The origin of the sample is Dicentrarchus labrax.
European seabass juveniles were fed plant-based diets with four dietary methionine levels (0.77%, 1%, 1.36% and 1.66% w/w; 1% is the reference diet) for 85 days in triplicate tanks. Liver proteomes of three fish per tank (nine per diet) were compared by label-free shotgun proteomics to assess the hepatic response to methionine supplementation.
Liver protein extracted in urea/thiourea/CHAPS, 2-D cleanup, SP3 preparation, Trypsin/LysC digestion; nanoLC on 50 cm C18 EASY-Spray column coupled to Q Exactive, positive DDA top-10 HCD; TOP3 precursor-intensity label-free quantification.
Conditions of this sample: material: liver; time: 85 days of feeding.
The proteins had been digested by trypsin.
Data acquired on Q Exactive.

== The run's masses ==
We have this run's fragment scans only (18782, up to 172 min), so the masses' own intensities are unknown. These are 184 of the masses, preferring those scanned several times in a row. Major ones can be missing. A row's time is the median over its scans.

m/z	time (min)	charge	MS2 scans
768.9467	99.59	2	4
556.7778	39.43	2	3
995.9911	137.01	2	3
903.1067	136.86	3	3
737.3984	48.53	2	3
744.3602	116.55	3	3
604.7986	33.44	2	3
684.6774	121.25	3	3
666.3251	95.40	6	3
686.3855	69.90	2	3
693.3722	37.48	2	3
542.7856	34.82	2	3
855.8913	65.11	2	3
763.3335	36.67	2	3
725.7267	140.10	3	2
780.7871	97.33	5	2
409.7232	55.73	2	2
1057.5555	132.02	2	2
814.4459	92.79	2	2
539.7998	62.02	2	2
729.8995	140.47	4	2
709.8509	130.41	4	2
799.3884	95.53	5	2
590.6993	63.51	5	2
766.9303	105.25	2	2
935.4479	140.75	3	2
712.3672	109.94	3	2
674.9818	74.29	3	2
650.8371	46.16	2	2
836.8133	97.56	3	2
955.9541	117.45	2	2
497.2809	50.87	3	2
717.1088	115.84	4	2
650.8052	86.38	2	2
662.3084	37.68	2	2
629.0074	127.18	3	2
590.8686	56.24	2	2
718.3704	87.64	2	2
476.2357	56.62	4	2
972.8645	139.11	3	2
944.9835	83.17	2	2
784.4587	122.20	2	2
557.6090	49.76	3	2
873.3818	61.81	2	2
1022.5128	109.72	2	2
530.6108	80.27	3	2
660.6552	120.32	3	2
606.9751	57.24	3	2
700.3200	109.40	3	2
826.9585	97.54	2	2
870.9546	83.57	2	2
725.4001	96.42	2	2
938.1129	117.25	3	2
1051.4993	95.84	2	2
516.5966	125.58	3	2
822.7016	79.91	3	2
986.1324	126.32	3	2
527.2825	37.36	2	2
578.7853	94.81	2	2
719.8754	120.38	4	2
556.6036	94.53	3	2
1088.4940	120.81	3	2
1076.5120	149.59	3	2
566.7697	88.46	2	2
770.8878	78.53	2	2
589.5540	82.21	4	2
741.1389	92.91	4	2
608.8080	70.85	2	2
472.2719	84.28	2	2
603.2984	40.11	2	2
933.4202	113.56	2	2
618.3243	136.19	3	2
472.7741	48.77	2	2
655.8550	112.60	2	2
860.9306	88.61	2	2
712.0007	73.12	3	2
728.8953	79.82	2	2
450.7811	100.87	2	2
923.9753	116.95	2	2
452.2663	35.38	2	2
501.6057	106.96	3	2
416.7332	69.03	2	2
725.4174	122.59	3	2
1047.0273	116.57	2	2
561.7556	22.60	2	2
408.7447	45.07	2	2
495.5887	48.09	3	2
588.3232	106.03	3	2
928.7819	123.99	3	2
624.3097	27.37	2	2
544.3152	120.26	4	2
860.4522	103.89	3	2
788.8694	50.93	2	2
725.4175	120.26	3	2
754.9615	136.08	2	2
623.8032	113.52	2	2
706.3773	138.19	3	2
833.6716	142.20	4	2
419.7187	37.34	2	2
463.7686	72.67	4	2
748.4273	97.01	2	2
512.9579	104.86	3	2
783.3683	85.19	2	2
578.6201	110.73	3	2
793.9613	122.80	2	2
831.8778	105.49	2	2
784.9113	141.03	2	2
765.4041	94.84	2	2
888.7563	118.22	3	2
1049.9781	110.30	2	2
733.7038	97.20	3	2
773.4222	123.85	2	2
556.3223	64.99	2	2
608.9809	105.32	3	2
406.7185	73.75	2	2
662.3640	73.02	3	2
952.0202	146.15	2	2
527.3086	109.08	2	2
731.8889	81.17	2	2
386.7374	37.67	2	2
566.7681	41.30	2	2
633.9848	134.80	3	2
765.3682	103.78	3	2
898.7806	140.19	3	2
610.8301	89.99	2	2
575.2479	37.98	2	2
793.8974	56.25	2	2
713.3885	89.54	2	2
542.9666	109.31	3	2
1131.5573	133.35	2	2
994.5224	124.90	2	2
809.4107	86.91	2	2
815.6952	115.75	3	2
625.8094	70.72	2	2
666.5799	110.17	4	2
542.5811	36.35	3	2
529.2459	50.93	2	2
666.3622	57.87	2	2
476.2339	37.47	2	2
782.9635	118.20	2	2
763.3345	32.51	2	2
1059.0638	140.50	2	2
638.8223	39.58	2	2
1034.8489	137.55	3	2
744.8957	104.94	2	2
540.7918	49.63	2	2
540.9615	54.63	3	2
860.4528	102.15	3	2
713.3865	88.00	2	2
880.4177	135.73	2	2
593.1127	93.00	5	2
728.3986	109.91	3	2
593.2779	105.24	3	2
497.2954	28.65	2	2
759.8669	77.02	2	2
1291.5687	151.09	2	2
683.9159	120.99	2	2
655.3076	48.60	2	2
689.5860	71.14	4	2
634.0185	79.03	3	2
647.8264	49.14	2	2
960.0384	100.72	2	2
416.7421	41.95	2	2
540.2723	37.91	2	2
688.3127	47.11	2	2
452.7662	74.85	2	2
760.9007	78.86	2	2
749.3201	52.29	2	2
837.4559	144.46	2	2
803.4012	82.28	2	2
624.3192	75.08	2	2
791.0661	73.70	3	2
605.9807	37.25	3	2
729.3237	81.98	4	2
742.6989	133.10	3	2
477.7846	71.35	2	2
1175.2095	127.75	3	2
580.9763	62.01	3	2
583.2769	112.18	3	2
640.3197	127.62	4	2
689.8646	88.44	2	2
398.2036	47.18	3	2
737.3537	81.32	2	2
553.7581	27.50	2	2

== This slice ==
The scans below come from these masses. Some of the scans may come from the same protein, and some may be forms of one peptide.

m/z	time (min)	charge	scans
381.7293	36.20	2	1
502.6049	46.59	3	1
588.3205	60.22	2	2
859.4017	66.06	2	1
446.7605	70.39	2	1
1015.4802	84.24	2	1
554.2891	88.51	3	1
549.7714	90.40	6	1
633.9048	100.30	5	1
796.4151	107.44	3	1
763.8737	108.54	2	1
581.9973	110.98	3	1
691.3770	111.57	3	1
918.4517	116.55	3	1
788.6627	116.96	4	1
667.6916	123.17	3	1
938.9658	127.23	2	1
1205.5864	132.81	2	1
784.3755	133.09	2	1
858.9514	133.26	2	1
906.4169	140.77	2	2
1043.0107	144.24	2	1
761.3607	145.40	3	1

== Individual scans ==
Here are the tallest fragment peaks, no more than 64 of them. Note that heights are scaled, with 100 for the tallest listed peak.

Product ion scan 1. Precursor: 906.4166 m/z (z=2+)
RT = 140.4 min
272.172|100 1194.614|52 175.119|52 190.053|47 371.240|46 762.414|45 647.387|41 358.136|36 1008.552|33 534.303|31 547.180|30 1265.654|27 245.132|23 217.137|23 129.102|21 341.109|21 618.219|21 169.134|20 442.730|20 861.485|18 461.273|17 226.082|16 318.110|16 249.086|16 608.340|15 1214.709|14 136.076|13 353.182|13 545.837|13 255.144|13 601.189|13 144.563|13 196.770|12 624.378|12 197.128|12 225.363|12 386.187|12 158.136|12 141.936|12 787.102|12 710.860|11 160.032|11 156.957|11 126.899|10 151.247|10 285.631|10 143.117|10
Potential peptides: none found

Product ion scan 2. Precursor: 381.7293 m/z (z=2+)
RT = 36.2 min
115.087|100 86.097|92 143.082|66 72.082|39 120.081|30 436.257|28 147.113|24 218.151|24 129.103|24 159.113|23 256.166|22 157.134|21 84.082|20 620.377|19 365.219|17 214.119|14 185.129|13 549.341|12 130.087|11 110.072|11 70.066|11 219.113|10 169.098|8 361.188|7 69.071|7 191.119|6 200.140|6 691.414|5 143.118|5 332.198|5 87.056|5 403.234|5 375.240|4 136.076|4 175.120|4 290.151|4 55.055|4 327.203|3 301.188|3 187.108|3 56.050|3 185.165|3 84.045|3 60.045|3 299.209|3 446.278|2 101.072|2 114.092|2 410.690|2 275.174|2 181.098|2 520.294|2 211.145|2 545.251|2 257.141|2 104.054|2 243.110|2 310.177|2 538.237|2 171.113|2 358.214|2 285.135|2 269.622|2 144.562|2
Potential peptides:
1. AAAIAFAK (99%)
Protein: Dehydrogenase/reductase SDR family member 6 (A0A8C4DI87)
What each peak is: 147.11 is y1; 218.15 is y2; 365.22 is y3; 436.26 is y4; 549.34 is y5; 275.17 is y5^2; 620.38 is y6; 691.41 is y7; 143.08 is b2; 214.12 is b3; 327.20 is b4; 129.10 is y1-H2O; 130.09 is y1-NH3; 200.14 is y2-H2O; 115.09 is a2; 299.21 is a4; 157.13 is int(AI-CO); 185.13 is int(AI); 191.12 is int(AF-CO); 219.11 is int(AF); 256.17 is int(AAI); 290.15 is int(AFA); 332.20 is int(IAF); 403.23 is int(AIAF); 84.08 is imm. K-NH3; 86.10 is imm. L/I; 120.08 is imm. F

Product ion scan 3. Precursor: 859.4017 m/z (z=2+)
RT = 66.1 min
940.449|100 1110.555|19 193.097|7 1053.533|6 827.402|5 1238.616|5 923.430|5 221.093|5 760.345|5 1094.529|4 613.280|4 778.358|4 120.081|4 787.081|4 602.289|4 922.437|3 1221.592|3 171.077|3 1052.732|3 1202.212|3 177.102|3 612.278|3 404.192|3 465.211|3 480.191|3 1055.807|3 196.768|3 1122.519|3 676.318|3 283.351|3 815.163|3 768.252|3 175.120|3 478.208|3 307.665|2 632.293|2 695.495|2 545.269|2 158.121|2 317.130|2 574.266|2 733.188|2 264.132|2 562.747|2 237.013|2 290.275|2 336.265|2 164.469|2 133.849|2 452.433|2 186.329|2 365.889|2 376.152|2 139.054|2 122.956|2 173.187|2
Potential peptides: no confident match

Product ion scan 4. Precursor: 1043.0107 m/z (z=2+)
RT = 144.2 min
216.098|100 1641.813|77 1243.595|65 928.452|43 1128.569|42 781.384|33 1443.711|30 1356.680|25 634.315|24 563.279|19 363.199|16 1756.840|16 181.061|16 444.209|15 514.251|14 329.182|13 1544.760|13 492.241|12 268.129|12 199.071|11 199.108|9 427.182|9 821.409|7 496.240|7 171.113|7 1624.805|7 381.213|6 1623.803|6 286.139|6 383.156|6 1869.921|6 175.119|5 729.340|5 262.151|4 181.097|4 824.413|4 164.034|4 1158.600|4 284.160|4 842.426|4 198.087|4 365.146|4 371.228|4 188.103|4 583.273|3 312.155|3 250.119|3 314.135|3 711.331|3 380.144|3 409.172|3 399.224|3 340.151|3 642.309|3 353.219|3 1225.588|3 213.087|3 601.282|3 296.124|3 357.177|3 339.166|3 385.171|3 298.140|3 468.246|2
Potential peptides:
1. SQLDPTSIDSLFFAAETSR (99%)
Protein: Dolichyl-diphosphooligosaccharide--protein glycosyltransferase subunit 2 (rpn2, A0A8C4FDG4)
What each peak is: 175.12 is y1; 262.15 is y2; 363.20 is y3; 492.24 is y4; 563.28 is y5; 634.32 is y6; 781.38 is y7; 928.45 is y8; 1128.57 is y10; 1243.60 is y11; 1356.68 is y12; 1443.71 is y13; 1544.76 is y14; 1641.81 is y15; 821.41 is y15^2; 1756.84 is y16; 1869.92 is y17; 216.10 is b2; 329.18 is b3; 444.21 is b4; 642.31 is b6; 729.34 is b7; 842.43 is b8; 1225.59 is y11-H2O; 1623.80 is y15-H2O; 198.09 is b2-H2O; 199.07 is b2-NH3; 312.16 is b3-NH3; 427.18 is b4-NH3; 711.33 is b7-H2O; 824.41 is b8-H2O; 188.10 is a2; 171.11 is int(PT-CO); 181.10 is int(PT-H2O); 199.11 is int(PT); 213.09 is int(DP); 268.13 is int(PTS-H2O); 286.14 is int(PTS); 296.12 is int(DPT-H2O); 314.14 is int(DPT); 357.18 is int(QLD); 399.22 is int(PTSI); 514.25 is int(PTSID); 601.28 is int(PTSIDS); 1624.81 is y15-H2O M+1

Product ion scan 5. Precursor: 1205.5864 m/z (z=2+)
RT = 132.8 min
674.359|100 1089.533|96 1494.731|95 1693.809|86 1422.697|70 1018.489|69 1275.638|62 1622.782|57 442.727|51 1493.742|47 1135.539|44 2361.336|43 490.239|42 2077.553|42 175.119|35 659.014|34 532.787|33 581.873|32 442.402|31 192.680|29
Potential peptides:
1. KSWDSLAEAFSVASAADALSNNR (90%)
Protein: Dolichyl-diphosphooligosaccharide--protein glycosyltransferase subunit 2 (rpn2, A0A8C4FDG4)
What each peak is: 175.12 is y1; 490.24 is y4; 674.36 is y6; 1018.49 is y10; 1089.53 is y11; 1275.64 is y13; 1422.70 is y14; 1493.74 is y15; 1622.78 is y16; 1693.81 is y17; 1135.54 is b10

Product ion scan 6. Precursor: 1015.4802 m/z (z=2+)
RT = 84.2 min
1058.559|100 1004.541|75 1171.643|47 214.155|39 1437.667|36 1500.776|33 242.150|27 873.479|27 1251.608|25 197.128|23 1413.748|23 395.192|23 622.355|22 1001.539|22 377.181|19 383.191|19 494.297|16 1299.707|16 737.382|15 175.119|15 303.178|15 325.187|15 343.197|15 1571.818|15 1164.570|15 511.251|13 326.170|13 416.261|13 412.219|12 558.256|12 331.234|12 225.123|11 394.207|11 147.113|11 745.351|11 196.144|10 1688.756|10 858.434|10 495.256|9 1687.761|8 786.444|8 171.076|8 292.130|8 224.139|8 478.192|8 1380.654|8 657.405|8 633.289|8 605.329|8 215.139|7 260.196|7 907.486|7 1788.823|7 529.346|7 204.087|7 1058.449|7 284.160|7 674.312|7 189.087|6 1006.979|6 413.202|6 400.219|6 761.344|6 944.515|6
Potential peptides:
1. QLTSYGESC(cam)PGLDQYAIK (99%)
Protein: T-complex protein 1 subunit theta (cct8, A0A8C4F819)
What each peak is: 147.11 is y1; 260.20 is y2; 331.23 is y3; 494.30 is y4; 622.36 is y5; 737.38 is y6; 907.49 is y8; 1004.54 is y9; 1164.57 is y10; 1251.61 is y11; 1380.65 is y12; 1437.67 is y13; 1687.76 is y15; 1788.82 is y16; 242.15 is b2; 343.20 is b3; 605.33 is y5-NH3; 224.14 is b2-H2O; 225.12 is b2-NH3; 325.19 is b3-H2O; 326.17 is b3-NH3; 412.22 is b4-H2O; 413.20 is b4-NH3; 633.29 is b6-NH3; 761.34 is b7-H2O; 214.16 is a2; 197.13 is int(LT-H2O); 215.14 is int(LT); 292.13 is int(QY); 383.19 is int(PGLD); 478.19 is int(DQYA); 511.25 is int(PGLDQ); 674.31 is int(PGLDQY); 1688.76 is y15 M+1
Probably mixed in: TSLGTASNQIGGASEQLLQR (2+, m/z 1016.03): 175.12 is y1; 189.09 is b2; 303.18 is y2; 416.26 is y3; 529.35 is y4; 657.41 is y5; 786.44 is y6; 873.48 is y7; 944.52 is y8; 1001.54 is y9; 1058.56 is y10; 1171.64 is y11; 1299.71 is y12; 1413.75 is y13; 1500.78 is y14; 1571.82 is y15

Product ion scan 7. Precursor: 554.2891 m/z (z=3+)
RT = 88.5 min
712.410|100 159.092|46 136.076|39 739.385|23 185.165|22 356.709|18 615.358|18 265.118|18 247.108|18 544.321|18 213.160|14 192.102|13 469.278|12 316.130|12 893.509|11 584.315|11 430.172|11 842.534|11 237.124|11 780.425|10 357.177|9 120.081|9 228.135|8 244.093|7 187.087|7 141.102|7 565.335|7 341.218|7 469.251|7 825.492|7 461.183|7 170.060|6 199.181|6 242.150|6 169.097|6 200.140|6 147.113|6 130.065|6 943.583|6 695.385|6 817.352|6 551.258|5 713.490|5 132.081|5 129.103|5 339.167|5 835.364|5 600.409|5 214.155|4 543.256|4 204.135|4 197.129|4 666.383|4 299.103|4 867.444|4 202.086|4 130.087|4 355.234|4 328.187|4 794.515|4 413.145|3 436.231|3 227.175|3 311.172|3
Potential peptides: unknown

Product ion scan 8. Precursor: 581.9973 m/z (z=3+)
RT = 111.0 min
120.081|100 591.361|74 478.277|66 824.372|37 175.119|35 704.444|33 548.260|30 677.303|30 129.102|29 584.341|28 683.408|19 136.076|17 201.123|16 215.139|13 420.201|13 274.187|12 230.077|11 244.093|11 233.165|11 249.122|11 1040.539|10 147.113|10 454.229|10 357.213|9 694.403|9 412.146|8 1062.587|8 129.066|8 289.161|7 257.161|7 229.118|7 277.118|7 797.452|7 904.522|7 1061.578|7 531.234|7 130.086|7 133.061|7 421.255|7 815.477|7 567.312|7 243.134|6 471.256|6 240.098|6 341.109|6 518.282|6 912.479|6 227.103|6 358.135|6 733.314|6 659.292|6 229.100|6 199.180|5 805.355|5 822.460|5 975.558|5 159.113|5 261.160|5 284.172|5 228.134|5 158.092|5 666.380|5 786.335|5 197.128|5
Potential peptides:
1. KDLNLVNDQLLGFVR (99%)
Protein: PDS5 cohesin associated factor A (pds5a, A0A8C4ITN1)
What each peak is: 175.12 is y1; 274.19 is y2; 421.26 is y3; 478.28 is y4; 591.36 is y5; 704.44 is y6; 1061.58 is y9; 357.21 is b3; 471.26 is b4; 584.34 is b5; 683.41 is b6; 797.45 is b7; 912.48 is b8; 1040.54 is b9; 158.09 is y1-NH3; 257.16 is y2-NH3; 815.48 is y7-NH3; 227.10 is b2-NH3; 454.23 is b4-NH3; 567.31 is b5-NH3; 666.38 is b6-NH3; 201.12 is int(DL-CO); 228.13 is int(LN); 229.12 is int(DL); 230.08 is int(ND); 244.09 is int(DQ); 358.14 is int(NDQ); 120.08 is imm. F; 1062.59 is y9 M+1

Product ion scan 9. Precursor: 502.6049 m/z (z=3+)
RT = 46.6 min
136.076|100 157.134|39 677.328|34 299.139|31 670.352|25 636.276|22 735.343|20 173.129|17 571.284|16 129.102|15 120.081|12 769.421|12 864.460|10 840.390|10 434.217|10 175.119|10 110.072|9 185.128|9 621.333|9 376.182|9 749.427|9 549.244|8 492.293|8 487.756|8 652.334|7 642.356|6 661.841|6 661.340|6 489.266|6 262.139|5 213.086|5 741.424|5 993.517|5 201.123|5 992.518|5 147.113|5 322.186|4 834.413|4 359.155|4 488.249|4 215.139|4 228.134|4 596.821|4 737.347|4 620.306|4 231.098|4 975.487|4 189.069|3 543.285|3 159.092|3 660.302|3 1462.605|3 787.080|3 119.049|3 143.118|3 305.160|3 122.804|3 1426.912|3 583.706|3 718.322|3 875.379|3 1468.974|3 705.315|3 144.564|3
Potential peptides:
1. ALETVQDKEAVFR (99%)
Protein: Phospholipase A-2-activating protein (A0A8C4HY94)
What each peak is: 175.12 is y1; 322.19 is y2; 492.29 is y4; 621.33 is y5; 749.43 is y6; 864.46 is y7; 992.52 is y8; 596.82 is y10^2; 661.34 is y11^2; 185.13 is b2; 642.36 is b6; 543.29 is b10^2; 305.16 is y2-NH3; 975.49 is y8-NH3; 487.76 is y8-H2O^2; 488.25 is y8-NH3^2; 652.33 is y11-H2O^2; 157.13 is a2; 120.08 is imm. F; 661.84 is y11^2 M+1; 993.52 is y8 M+1

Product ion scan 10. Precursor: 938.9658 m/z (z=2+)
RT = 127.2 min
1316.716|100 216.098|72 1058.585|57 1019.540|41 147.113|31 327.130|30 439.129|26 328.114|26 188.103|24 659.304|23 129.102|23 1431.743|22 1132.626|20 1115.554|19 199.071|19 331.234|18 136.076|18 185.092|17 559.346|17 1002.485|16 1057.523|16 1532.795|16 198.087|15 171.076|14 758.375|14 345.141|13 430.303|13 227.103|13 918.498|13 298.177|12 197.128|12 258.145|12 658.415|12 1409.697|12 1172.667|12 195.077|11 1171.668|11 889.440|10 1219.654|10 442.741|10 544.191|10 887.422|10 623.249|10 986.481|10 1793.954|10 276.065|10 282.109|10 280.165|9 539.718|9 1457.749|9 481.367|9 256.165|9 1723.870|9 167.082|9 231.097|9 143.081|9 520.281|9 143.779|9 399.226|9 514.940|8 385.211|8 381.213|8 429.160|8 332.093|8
Potential peptides:
1. NTETDPSLTEMVEVAIK (99%)
Protein: Alkaline phosphatase (alpl, A0A8C4HVE8)
What each peak is: 147.11 is y1; 331.23 is y3; 430.30 is y4; 559.35 is y5; 658.42 is y6; 918.50 is y8; 1019.54 is y9; 1132.63 is y10; 1219.65 is y11; 1316.72 is y12; 1431.74 is y13; 1532.80 is y14; 216.10 is b2; 345.14 is b3; 129.10 is y1-H2O; 198.09 is b2-H2O; 199.07 is b2-NH3; 327.13 is b3-H2O; 328.11 is b3-NH3; 429.16 is b4-NH3; 544.19 is b5-NH3; 188.10 is a2; 167.08 is int(PS-H2O); 185.09 is int(PS); 231.10 is int(TE); 280.17 is int(PSL-H2O); 298.18 is int(PSL); 399.23 is int(PSLT); 659.30 is int(PSLTEM)

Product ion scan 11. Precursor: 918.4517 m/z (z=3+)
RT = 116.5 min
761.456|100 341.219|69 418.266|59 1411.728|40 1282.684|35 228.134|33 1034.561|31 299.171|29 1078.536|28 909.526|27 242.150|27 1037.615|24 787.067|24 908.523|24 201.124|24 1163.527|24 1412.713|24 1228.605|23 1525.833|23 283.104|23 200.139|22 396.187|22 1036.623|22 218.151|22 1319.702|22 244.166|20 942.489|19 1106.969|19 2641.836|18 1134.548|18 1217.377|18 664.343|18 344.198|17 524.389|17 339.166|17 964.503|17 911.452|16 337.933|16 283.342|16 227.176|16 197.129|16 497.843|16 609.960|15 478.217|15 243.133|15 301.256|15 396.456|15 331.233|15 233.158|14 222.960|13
Potential peptides:
1. GQLNGQSGEETQLEMDKFPFVSLAK (90%)
Protein: Alkaline phosphatase (alpl, A0A8C4HVE8)
What each peak is: 218.15 is y2; 331.23 is y3; 418.27 is y4; 761.46 is y7; 908.52 is y8; 1036.62 is y9; 1282.68 is y11; 1411.73 is y12; 1078.54 is y19^2; 299.17 is b3; 200.14 is y2-H2O; 201.12 is y2-NH3; 396.19 is b4-NH3; 344.20 is int(PFV); 909.53 is y8 M+1

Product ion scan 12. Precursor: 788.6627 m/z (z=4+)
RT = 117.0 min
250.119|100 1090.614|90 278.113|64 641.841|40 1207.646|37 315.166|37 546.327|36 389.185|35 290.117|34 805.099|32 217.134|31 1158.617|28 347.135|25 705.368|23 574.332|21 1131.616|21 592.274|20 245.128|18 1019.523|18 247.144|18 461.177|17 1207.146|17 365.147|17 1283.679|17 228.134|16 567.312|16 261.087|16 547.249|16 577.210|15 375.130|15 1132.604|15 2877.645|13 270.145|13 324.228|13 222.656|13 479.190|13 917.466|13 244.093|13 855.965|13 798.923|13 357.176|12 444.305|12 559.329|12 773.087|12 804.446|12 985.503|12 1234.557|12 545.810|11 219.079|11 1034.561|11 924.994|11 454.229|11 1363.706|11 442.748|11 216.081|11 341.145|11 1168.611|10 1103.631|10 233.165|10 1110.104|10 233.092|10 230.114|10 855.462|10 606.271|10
Potential peptides:
1. NYSNIFPPSATLHLSNIPPSVVEDDLRR (90%)
Protein: Polypyrimidine tract binding protein 1a (ptbp1a, A0A8C4GDF7)
What each peak is: 444.31 is y3; 222.66 is y3^2; 559.33 is y4; 641.84 is y11^2; 798.92 is y14^2; 855.46 is y15^2; 1110.10 is y20^2; 1158.62 is y21^2; 1207.15 is y22^2; 805.10 is y22^3; 278.11 is b2; 365.15 is b3; 479.19 is b4; 592.27 is b5; 261.09 is b2-NH3; 347.14 is b3-H2O; 461.18 is b4-H2O; 250.12 is a2; 315.17 is int(SNI); 357.18 is int(PSAT); 454.23 is int(PPSAT); 567.31 is int(PPSATL); 855.97 is y15^2 M+1; 1207.65 is y22^2 M+1

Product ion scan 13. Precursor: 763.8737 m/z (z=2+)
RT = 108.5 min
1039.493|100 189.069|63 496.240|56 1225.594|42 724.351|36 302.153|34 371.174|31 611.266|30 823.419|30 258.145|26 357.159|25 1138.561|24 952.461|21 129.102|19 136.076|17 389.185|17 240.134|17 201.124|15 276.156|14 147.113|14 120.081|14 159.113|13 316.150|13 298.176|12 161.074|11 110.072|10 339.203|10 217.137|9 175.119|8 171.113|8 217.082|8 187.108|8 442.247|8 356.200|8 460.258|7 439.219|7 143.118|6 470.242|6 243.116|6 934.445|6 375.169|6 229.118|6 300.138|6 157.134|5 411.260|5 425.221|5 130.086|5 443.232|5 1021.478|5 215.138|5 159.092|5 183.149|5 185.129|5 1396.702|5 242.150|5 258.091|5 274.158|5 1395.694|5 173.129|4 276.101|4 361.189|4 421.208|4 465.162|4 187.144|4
Potential peptides:
1. MGLSVSEVIDGYEK (99%)
Protein: T-complex protein 1 subunit theta (cct8, A0A8C4F819)
What each peak is: 147.11 is y1; 276.16 is y2; 439.22 is y3; 496.24 is y4; 611.27 is y5; 724.35 is y6; 823.42 is y7; 952.46 is y8; 1039.49 is y9; 1138.56 is y10; 1225.59 is y11; 1395.69 is y13; 189.07 is b2; 302.15 is b3; 389.19 is b4; 129.10 is y1-H2O; 130.09 is y1-NH3; 258.15 is y2-H2O; 421.21 is y3-H2O; 934.45 is y8-H2O; 1021.48 is y9-H2O; 371.17 is b4-H2O; 470.24 is b5-H2O; 161.07 is a2; 274.16 is a3; 361.19 is a4; 143.12 is int(GL-CO); 159.11 is int(SV-CO); 171.11 is int(GL); 173.13 is int(LS-CO); 187.11 is int(SV); 201.12 is int(LS); 217.08 is int(SE); 229.12 is int(EV); 316.15 is int(VSE); 465.16 is int(DGYE); 136.08 is imm. Y; 1396.70 is y13 M+1

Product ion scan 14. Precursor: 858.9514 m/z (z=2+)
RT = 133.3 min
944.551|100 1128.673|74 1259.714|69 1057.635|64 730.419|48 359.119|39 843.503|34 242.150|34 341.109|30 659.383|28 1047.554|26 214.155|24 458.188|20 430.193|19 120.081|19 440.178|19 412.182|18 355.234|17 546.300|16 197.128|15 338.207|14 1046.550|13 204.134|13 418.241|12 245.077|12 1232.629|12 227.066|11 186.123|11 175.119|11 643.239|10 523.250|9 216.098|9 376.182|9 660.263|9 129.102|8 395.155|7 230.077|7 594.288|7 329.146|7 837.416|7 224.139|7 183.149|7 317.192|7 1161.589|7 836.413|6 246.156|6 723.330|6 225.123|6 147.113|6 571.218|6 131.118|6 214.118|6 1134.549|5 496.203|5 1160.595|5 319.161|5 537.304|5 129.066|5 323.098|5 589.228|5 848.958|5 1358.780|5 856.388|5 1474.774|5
Potential peptides:
1. EDNVMAITLALQTAAR (99%)
Protein: Dolichyl-diphosphooligosaccharide--protein glycosyltransferase subunit 2 (rpn2, A0A8C4FDG4)
What each peak is: 175.12 is y1; 246.16 is y2; 317.19 is y3; 418.24 is y4; 546.30 is y5; 659.38 is y6; 730.42 is y7; 843.50 is y8; 944.55 is y9; 1057.64 is y10; 1128.67 is y11; 1259.71 is y12; 1358.78 is y13; 245.08 is b2; 359.12 is b3; 458.19 is b4; 589.23 is b5; 660.26 is b6; 227.07 is b2-H2O; 341.11 is b3-H2O; 440.18 is b4-H2O; 571.22 is b5-H2O; 643.24 is b6-NH3; 856.39 is b8-H2O; 430.19 is a4; 186.12 is int(NV-CO); 214.12 is int(NV); 214.16 is int(LQ-CO); 230.08 is int(DN); 242.15 is int(LQ); 329.15 is int(DNV)

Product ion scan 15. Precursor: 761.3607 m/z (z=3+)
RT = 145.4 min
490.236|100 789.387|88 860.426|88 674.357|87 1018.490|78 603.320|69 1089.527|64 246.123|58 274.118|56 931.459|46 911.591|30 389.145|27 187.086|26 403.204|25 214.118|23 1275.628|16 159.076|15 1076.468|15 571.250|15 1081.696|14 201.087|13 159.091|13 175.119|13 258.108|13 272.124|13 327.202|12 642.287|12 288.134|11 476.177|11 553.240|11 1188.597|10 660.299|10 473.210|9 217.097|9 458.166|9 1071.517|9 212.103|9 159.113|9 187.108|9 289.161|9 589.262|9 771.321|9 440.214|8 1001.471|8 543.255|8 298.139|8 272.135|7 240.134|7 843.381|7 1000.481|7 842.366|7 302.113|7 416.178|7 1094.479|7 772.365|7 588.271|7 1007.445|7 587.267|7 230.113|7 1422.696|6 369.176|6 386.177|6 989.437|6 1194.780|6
Compared with scan 5, this peptide measures about 128.10 Da lighter. Recurring here: that scan's y1, y4, y6, y10, y11, y13 and y14. Shifted by that mass: scan 5's b10 to 1007.45 (b9 here).
Potential peptides:
1. SWDSLAEAFSVASAADALSNNR (99%)
Protein: Dolichyl-diphosphooligosaccharide--protein glycosyltransferase subunit 2 (rpn2, A0A8C4FDG4)
What each peak is: 175.12 is y1; 289.16 is y2; 403.20 is y3; 490.24 is y4; 603.32 is y5; 674.36 is y6; 789.39 is y7; 860.43 is y8; 931.46 is y9; 1018.49 is y10; 1089.53 is y11; 1188.60 is y12; 1275.63 is y13; 1422.70 is y14; 274.12 is b2; 389.15 is b3; 476.18 is b4; 589.26 is b5; 660.30 is b6; 1007.45 is b9; 1094.48 is b10; 272.14 is y2-NH3; 386.18 is y3-NH3; 473.21 is y4-NH3; 1000.48 is y10-H2O; 1001.47 is y10-NH3; 1071.52 is y11-H2O; 458.17 is b4-H2O; 571.25 is b5-H2O; 642.29 is b6-H2O; 842.37 is b8-H2O; 989.44 is b9-H2O; 1076.47 is b10-H2O; 246.12 is a2; 159.08 is int(AS); 159.11 is int(SV-CO); 187.11 is int(SV); 201.09 is int(AE); 212.10 is int(ASA-H2O); 230.11 is int(ASA); 258.11 is int(AAD); 272.12 is int(AEA); 302.11 is int(WD); 159.09 is imm. W

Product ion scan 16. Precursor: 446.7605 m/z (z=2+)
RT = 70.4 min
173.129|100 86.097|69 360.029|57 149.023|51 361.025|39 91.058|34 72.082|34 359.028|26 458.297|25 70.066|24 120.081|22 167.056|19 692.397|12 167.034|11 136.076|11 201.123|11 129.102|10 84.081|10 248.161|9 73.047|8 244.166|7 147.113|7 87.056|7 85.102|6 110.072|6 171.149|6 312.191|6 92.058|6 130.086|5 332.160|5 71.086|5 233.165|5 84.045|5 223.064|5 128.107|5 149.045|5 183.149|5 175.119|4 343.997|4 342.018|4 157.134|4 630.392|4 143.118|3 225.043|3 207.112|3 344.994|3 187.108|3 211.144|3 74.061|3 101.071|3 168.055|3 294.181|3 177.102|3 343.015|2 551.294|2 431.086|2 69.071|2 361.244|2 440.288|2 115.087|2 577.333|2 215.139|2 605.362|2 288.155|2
Potential peptides:
1. SISFPLTK (99%)
Protein: CAAX prenyl protease (zmpste24, A0A8C4GDQ2)
What each peak is: 147.11 is y1; 248.16 is y2; 361.24 is y3; 458.30 is y4; 605.36 is y5; 692.40 is y6; 201.12 is b2; 288.16 is b3; 129.10 is y1-H2O; 130.09 is y1-NH3; 440.29 is y4-H2O; 294.18 is y5-H2O^2; 173.13 is a2; 312.19 is int(PLT); 332.16 is int(SFP); 70.07 is imm. P; 74.06 is imm. T; 84.08 is imm. K-NH3; 86.10 is imm. L/I; 120.08 is imm. F

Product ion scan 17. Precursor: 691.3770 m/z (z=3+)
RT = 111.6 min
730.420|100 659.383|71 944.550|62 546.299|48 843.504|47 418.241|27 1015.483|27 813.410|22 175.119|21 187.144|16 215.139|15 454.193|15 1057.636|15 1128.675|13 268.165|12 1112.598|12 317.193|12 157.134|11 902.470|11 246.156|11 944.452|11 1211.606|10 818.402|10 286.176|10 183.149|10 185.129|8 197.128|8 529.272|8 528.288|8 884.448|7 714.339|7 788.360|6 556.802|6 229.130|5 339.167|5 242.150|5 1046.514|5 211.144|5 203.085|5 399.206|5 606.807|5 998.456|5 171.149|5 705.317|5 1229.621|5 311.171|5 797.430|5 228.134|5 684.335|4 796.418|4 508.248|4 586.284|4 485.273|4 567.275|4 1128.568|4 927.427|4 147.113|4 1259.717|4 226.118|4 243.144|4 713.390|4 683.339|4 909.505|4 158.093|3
Compared with scan 14, this peptide measures about 355.22 Da heavier. The peaks in common include scan 14's y5, y6, y7, y8, y9, y10, y11 and y12. Moved by the same mass: that scan's b3 to 714.34 (b6 here), b4 to 813.41 (b7 here), b5 to 944.45 (b8 here), b6 to 1015.48 (b9 here).
Potential peptides:
1. INKEDNVMAITLALQTAAR (99%)
Protein: Dolichyl-diphosphooligosaccharide--protein glycosyltransferase subunit 2 (rpn2, A0A8C4FDG4)
What each peak is: 175.12 is y1; 246.16 is y2; 317.19 is y3; 418.24 is y4; 546.30 is y5; 659.38 is y6; 730.42 is y7; 843.50 is y8; 944.55 is y9; 1057.64 is y10; 1128.68 is y11; 1259.72 is y12; 228.13 is b2; 485.27 is b4; 714.34 is b6; 813.41 is b7; 944.45 is b8; 1015.48 is b9; 508.25 is b9^2; 1128.57 is b10; 1229.62 is b11; 158.09 is y1-NH3; 229.13 is y2-NH3; 528.29 is y5-H2O; 529.27 is y5-NH3; 713.39 is y7-NH3; 927.43 is b8-NH3; 998.46 is b9-NH3; 1211.61 is b11-H2O; 157.13 is int(AI-CO); 185.13 is int(AI); 187.14 is int(IT-CO); 197.13 is int(IT-H2O); 203.09 is int(MA); 215.14 is int(IT); 242.15 is int(LQ); 243.14 is int(NK); 268.17 is int(AIT-H2O); 286.18 is int(AIT)

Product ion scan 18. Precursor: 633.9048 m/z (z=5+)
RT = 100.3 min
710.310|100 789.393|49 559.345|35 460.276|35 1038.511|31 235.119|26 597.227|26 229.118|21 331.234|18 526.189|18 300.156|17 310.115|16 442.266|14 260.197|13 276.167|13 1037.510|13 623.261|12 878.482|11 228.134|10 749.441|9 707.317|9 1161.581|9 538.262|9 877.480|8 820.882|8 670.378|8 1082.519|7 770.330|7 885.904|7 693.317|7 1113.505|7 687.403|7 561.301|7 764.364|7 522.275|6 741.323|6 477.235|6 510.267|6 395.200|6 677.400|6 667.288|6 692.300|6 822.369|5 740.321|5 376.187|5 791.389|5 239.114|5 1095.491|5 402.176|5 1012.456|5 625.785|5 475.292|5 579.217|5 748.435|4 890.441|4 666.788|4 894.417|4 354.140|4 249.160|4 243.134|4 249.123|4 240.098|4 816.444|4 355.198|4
Potential peptides:
1. LASEHGDPHLC(cam)DFLETHYLNEQVEAIK (90%)
Protein: Ferritin (LOC127355820, A0A8C4NT77)
What each peak is: 260.20 is y2; 331.23 is y3; 460.28 is y4; 559.35 is y5; 687.40 is y6; 816.44 is y7; 538.26 is b5; 710.31 is b7; 666.79 is b12^2; 740.32 is b13^2; 442.27 is y4-H2O; 670.38 is y6-NH3; 692.30 is b7-H2O; 510.27 is a5; 300.16 is int(VEA); 310.12 is int(HGD); 354.14 is int(SEH); 376.19 is int(DFL); 402.18 is int(THY); 623.26 is int(PHLC(cam)D); 770.33 is int(PHLC(cam)DF); 667.29 is b12^2 M+1

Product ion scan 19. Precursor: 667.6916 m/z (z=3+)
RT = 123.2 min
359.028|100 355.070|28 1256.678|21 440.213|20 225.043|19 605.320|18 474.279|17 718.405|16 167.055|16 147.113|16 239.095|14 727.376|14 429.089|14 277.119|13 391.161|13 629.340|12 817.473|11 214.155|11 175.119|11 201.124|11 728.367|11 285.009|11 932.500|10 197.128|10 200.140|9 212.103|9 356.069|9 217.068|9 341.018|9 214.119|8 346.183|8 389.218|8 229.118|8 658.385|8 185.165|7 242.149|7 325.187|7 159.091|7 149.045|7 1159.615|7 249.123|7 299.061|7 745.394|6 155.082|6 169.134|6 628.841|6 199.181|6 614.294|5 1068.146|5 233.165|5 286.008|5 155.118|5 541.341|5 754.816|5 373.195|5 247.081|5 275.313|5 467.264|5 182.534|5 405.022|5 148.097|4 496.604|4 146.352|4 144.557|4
Potential peptides:
1. QLFENIPNIDVIMGGGRK (99%)
Protein: Alkaline phosphatase (alpl, A0A8C4HVE8)
What each peak is: 147.11 is y1; 474.28 is y5; 605.32 is y6; 718.41 is y7; 817.47 is y8; 932.50 is y9; 1256.68 is y12; 628.84 is y12^2; 242.15 is b2; 389.22 is b3; 745.39 is b6; 614.29 is b5-H2O; 727.38 is b6-H2O; 728.37 is b6-NH3; 214.16 is a2; 325.19 is int(NIP); 391.16 is int(FEN); 440.21 is int(PNID)

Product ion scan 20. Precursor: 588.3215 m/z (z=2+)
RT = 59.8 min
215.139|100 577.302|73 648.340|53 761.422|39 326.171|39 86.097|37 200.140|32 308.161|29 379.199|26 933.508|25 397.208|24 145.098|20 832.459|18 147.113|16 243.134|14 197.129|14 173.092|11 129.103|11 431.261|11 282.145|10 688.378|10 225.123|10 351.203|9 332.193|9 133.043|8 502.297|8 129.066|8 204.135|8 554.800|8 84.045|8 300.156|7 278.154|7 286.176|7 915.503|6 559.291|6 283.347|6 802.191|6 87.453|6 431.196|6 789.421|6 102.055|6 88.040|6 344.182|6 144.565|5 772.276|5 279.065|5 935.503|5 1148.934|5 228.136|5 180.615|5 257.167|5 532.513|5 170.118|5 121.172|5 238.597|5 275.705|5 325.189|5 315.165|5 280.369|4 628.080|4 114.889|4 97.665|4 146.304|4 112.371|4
Potential peptides:
1. EITALAPTTMK (99%)
Protein: Beta-actin (actb1, A0A8C4HEH8)
What each peak is: 147.11 is y1; 278.15 is y2; 379.20 is y3; 577.30 is y5; 648.34 is y6; 761.42 is y7; 832.46 is y8; 933.51 is y9; 243.13 is b2; 344.18 is b3; 129.10 is y1-H2O; 559.29 is y5-H2O; 915.50 is y9-H2O; 225.12 is b2-H2O; 326.17 is b3-H2O; 397.21 is b4-H2O; 102.06 is a1; 215.14 is a2; 145.10 is int(TA-CO); 173.09 is int(TA); 282.15 is int(PTT-H2O); 286.18 is int(ITA); 300.16 is int(PTT); 431.20 is int(PTTM); 84.05 is imm. E-H2O; 86.10 is imm. L/I
Probably mixed in: NLC(cam)TWAVQGK (2+, m/z 588.79): 204.14 is y2; 228.14 is b2; 332.19 is y3; 431.26 is y4; 502.30 is y5; 688.38 is y6; 789.42 is y7

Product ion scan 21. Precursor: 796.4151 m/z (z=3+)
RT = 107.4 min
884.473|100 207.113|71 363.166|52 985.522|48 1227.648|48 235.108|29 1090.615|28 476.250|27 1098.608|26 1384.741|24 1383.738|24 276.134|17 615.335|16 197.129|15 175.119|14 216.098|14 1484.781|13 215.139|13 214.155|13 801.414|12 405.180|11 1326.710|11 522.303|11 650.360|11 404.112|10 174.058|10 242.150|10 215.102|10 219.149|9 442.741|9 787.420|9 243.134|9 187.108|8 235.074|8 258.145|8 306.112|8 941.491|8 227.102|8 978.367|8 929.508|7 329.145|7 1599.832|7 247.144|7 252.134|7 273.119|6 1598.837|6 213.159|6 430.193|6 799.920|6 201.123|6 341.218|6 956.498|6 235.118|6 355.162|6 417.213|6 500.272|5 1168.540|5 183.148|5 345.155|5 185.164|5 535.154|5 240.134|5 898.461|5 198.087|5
Potential peptides:
1. SFQLVDVNTGVELTPHQTFVR (99%)
Protein: Dolichyl-diphosphooligosaccharide--protein glycosyltransferase subunit 2 (rpn2, A0A8C4FDG4)
What each peak is: 175.12 is y1; 522.30 is y4; 650.36 is y5; 787.42 is y6; 884.47 is y7; 442.74 is y7^2; 985.52 is y8; 1098.61 is y9; 1227.65 is y10; 1326.71 is y11; 1383.74 is y12; 1484.78 is y13; 1598.84 is y14; 799.92 is y14^2; 956.50 is y17^2; 235.11 is b2; 363.17 is b3; 476.25 is b4; 898.46 is y16-NH3^2; 345.16 is b3-H2O; 207.11 is a2; 185.16 is int(LV-CO); 187.11 is int(VD-CO); 197.13 is int(LT-H2O); 198.09 is int(NT-H2O); 213.16 is int(LV); 214.16 is int(QL-CO); 215.10 is int(VD); 215.14 is int(LT); 216.10 is int(NT); 219.15 is int(FV-CO); 235.12 is int(PH); 240.13 is int(TGV-H2O); 242.15 is int(QL); 243.13 is int(EL); 247.14 is int(FV); 258.15 is int(TGV); 273.12 is int(NTG); 276.13 is int(FQ); 329.15 is int(DVN); 341.22 is int(QLV); 430.19 is int(DVNT); 1384.74 is y12 M+1; 1599.83 is y14 M+1

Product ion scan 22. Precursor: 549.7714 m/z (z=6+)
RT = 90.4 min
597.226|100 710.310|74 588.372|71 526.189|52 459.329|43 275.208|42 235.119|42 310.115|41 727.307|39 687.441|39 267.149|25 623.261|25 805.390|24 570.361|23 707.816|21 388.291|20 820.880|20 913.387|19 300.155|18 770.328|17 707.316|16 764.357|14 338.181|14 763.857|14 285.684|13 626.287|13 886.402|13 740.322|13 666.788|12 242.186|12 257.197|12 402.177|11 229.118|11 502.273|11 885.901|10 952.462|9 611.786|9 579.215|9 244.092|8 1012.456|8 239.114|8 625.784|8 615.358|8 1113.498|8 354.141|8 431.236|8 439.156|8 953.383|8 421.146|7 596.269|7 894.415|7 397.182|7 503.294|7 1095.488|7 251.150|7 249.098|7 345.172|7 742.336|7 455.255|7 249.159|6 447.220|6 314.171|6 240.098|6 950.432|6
Compared with scan 18, the neutral mass is about 128.10 Da heavier. Recurring here: that scan's b7, b12^2 and b13^2. Moved by the same mass: scan 18's y2 to 388.29 (y3 here), y3 to 459.33 (y4 here), y4 to 588.37 (y5 here), y5 to 687.44 (y6 here).
Potential peptides:
1. LASEHGDPHLC(cam)DFLETHYLNEQVEAIKK (90%)
Protein: Ferritin (LOC127355820, A0A8C4NT77)
What each peak is: 275.21 is y2; 388.29 is y3; 459.33 is y4; 588.37 is y5; 687.44 is y6; 710.31 is b7; 666.79 is b12^2; 740.32 is b13^2; 257.20 is y2-H2O; 570.36 is y5-H2O; 285.68 is y5-H2O^2; 300.16 is int(VEA); 310.12 is int(HGD); 314.17 is int(EAI); 354.14 is int(SEH); 402.18 is int(THY); 439.16 is int(EHGD); 623.26 is int(PHLC(cam)D); 770.33 is int(PHLC(cam)DF)

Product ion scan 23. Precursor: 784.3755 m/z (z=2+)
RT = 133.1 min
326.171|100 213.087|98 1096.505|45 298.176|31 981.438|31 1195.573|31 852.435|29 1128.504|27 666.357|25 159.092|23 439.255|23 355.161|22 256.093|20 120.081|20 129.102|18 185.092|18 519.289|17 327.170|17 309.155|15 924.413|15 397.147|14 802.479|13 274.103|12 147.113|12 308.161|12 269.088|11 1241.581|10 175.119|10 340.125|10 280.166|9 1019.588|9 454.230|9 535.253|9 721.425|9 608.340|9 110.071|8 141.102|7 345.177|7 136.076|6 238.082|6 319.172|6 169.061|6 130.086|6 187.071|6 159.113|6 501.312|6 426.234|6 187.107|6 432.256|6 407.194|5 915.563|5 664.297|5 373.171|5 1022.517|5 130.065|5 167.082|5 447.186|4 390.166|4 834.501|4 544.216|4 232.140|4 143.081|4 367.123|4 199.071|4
Potential peptides:
1. EGSVVDEWFSLSGR (99%)
Protein: Toll interacting protein (tollip, A0A8P4KDU9)
What each peak is: 175.12 is y1; 232.14 is y2; 319.17 is y3; 432.26 is y4; 519.29 is y5; 666.36 is y6; 852.44 is y7; 1096.51 is y9; 1195.57 is y10; 187.07 is b2; 274.10 is b3; 373.17 is b4; 169.06 is b2-H2O; 256.09 is b3-H2O; 355.16 is b4-H2O; 454.23 is b5-H2O; 345.18 is a4; 120.08 is imm. F; 159.09 is imm. W

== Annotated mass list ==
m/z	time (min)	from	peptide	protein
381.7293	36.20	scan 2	AAAIAFAK	Dehydrogenase/reductase SDR family member 6 (A0A8C4DI87)
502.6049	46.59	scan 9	ALETVQDKEAVFR	Phospholipase A-2-activating protein (A0A8C4HY94)
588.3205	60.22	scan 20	EITALAPTTMK	actb1
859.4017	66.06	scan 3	unassigned	-
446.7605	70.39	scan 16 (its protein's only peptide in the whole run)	SISFPLTK	zmpste24 (rests on one peptide)
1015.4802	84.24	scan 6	QLTSYGESC(cam)PGLDQYAIK	cct8
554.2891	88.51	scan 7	unassigned	-
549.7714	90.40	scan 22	LASEHGDPHLC(cam)DFLETHYLNEQVEAIKK	Ferritin (A0A8C4NT77)
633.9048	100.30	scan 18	LASEHGDPHLC(cam)DFLETHYLNEQVEAIK	Ferritin (A0A8C4NT77)
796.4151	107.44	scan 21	SFQLVDVNTGVELTPHQTFVR	rpn2
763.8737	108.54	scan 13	MGLSVSEVIDGYEK	cct8
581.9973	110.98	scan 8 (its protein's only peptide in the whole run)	KDLNLVNDQLLGFVR	pds5a (rests on one peptide)
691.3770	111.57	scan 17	INKEDNVMAITLALQTAAR	rpn2
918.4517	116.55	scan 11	GQLNGQSGEETQLEMDKFPFVSLAK	alpl
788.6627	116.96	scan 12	NYSNIFPPSATLHLSNIPPSVVEDDLRR	ptbp1a
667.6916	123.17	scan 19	QLFENIPNIDVIMGGGRK	alpl
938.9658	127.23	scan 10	NTETDPSLTEMVEVAIK	alpl
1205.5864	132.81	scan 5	KSWDSLAEAFSVASAADALSNNR	rpn2
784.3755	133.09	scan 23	EGSVVDEWFSLSGR	tollip
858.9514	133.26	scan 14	EDNVMAITLALQTAAR	rpn2
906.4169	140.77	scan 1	unassigned	-
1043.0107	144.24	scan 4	SQLDPTSIDSLFFAAETSR	rpn2
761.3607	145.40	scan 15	SWDSLAEAFSVASAADALSNNR	rpn2

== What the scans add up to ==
- Scans 4, 5, 14, 15, 17 and 21: 6 peptides of Dolichyl-diphosphooligosaccharide--protein glycosyltransferase subunit 2 (rpn2, A0A8C4FDG4). These scans cover residues 91-109, 166-184, 258-280 and 424-444 of its 677 residues.
- Scans 6 and 13: 2 peptides of T-complex protein 1 subunit theta (cct8, A0A8C4F819). These scans cover residues 167-180 and 468-485 of its 592 residues.
- Scans 10, 11 and 19: 3 peptides of Alkaline phosphatase (alpl, A0A8C4HVE8). These scans cover residues 146-170, 278-295 and 372-388 of its 600 residues.
- Scans 18 and 22: 2 peptides of Ferritin (LOC127355820, A0A8C4NT77). These scans cover residues 121-148 of its 180 residues.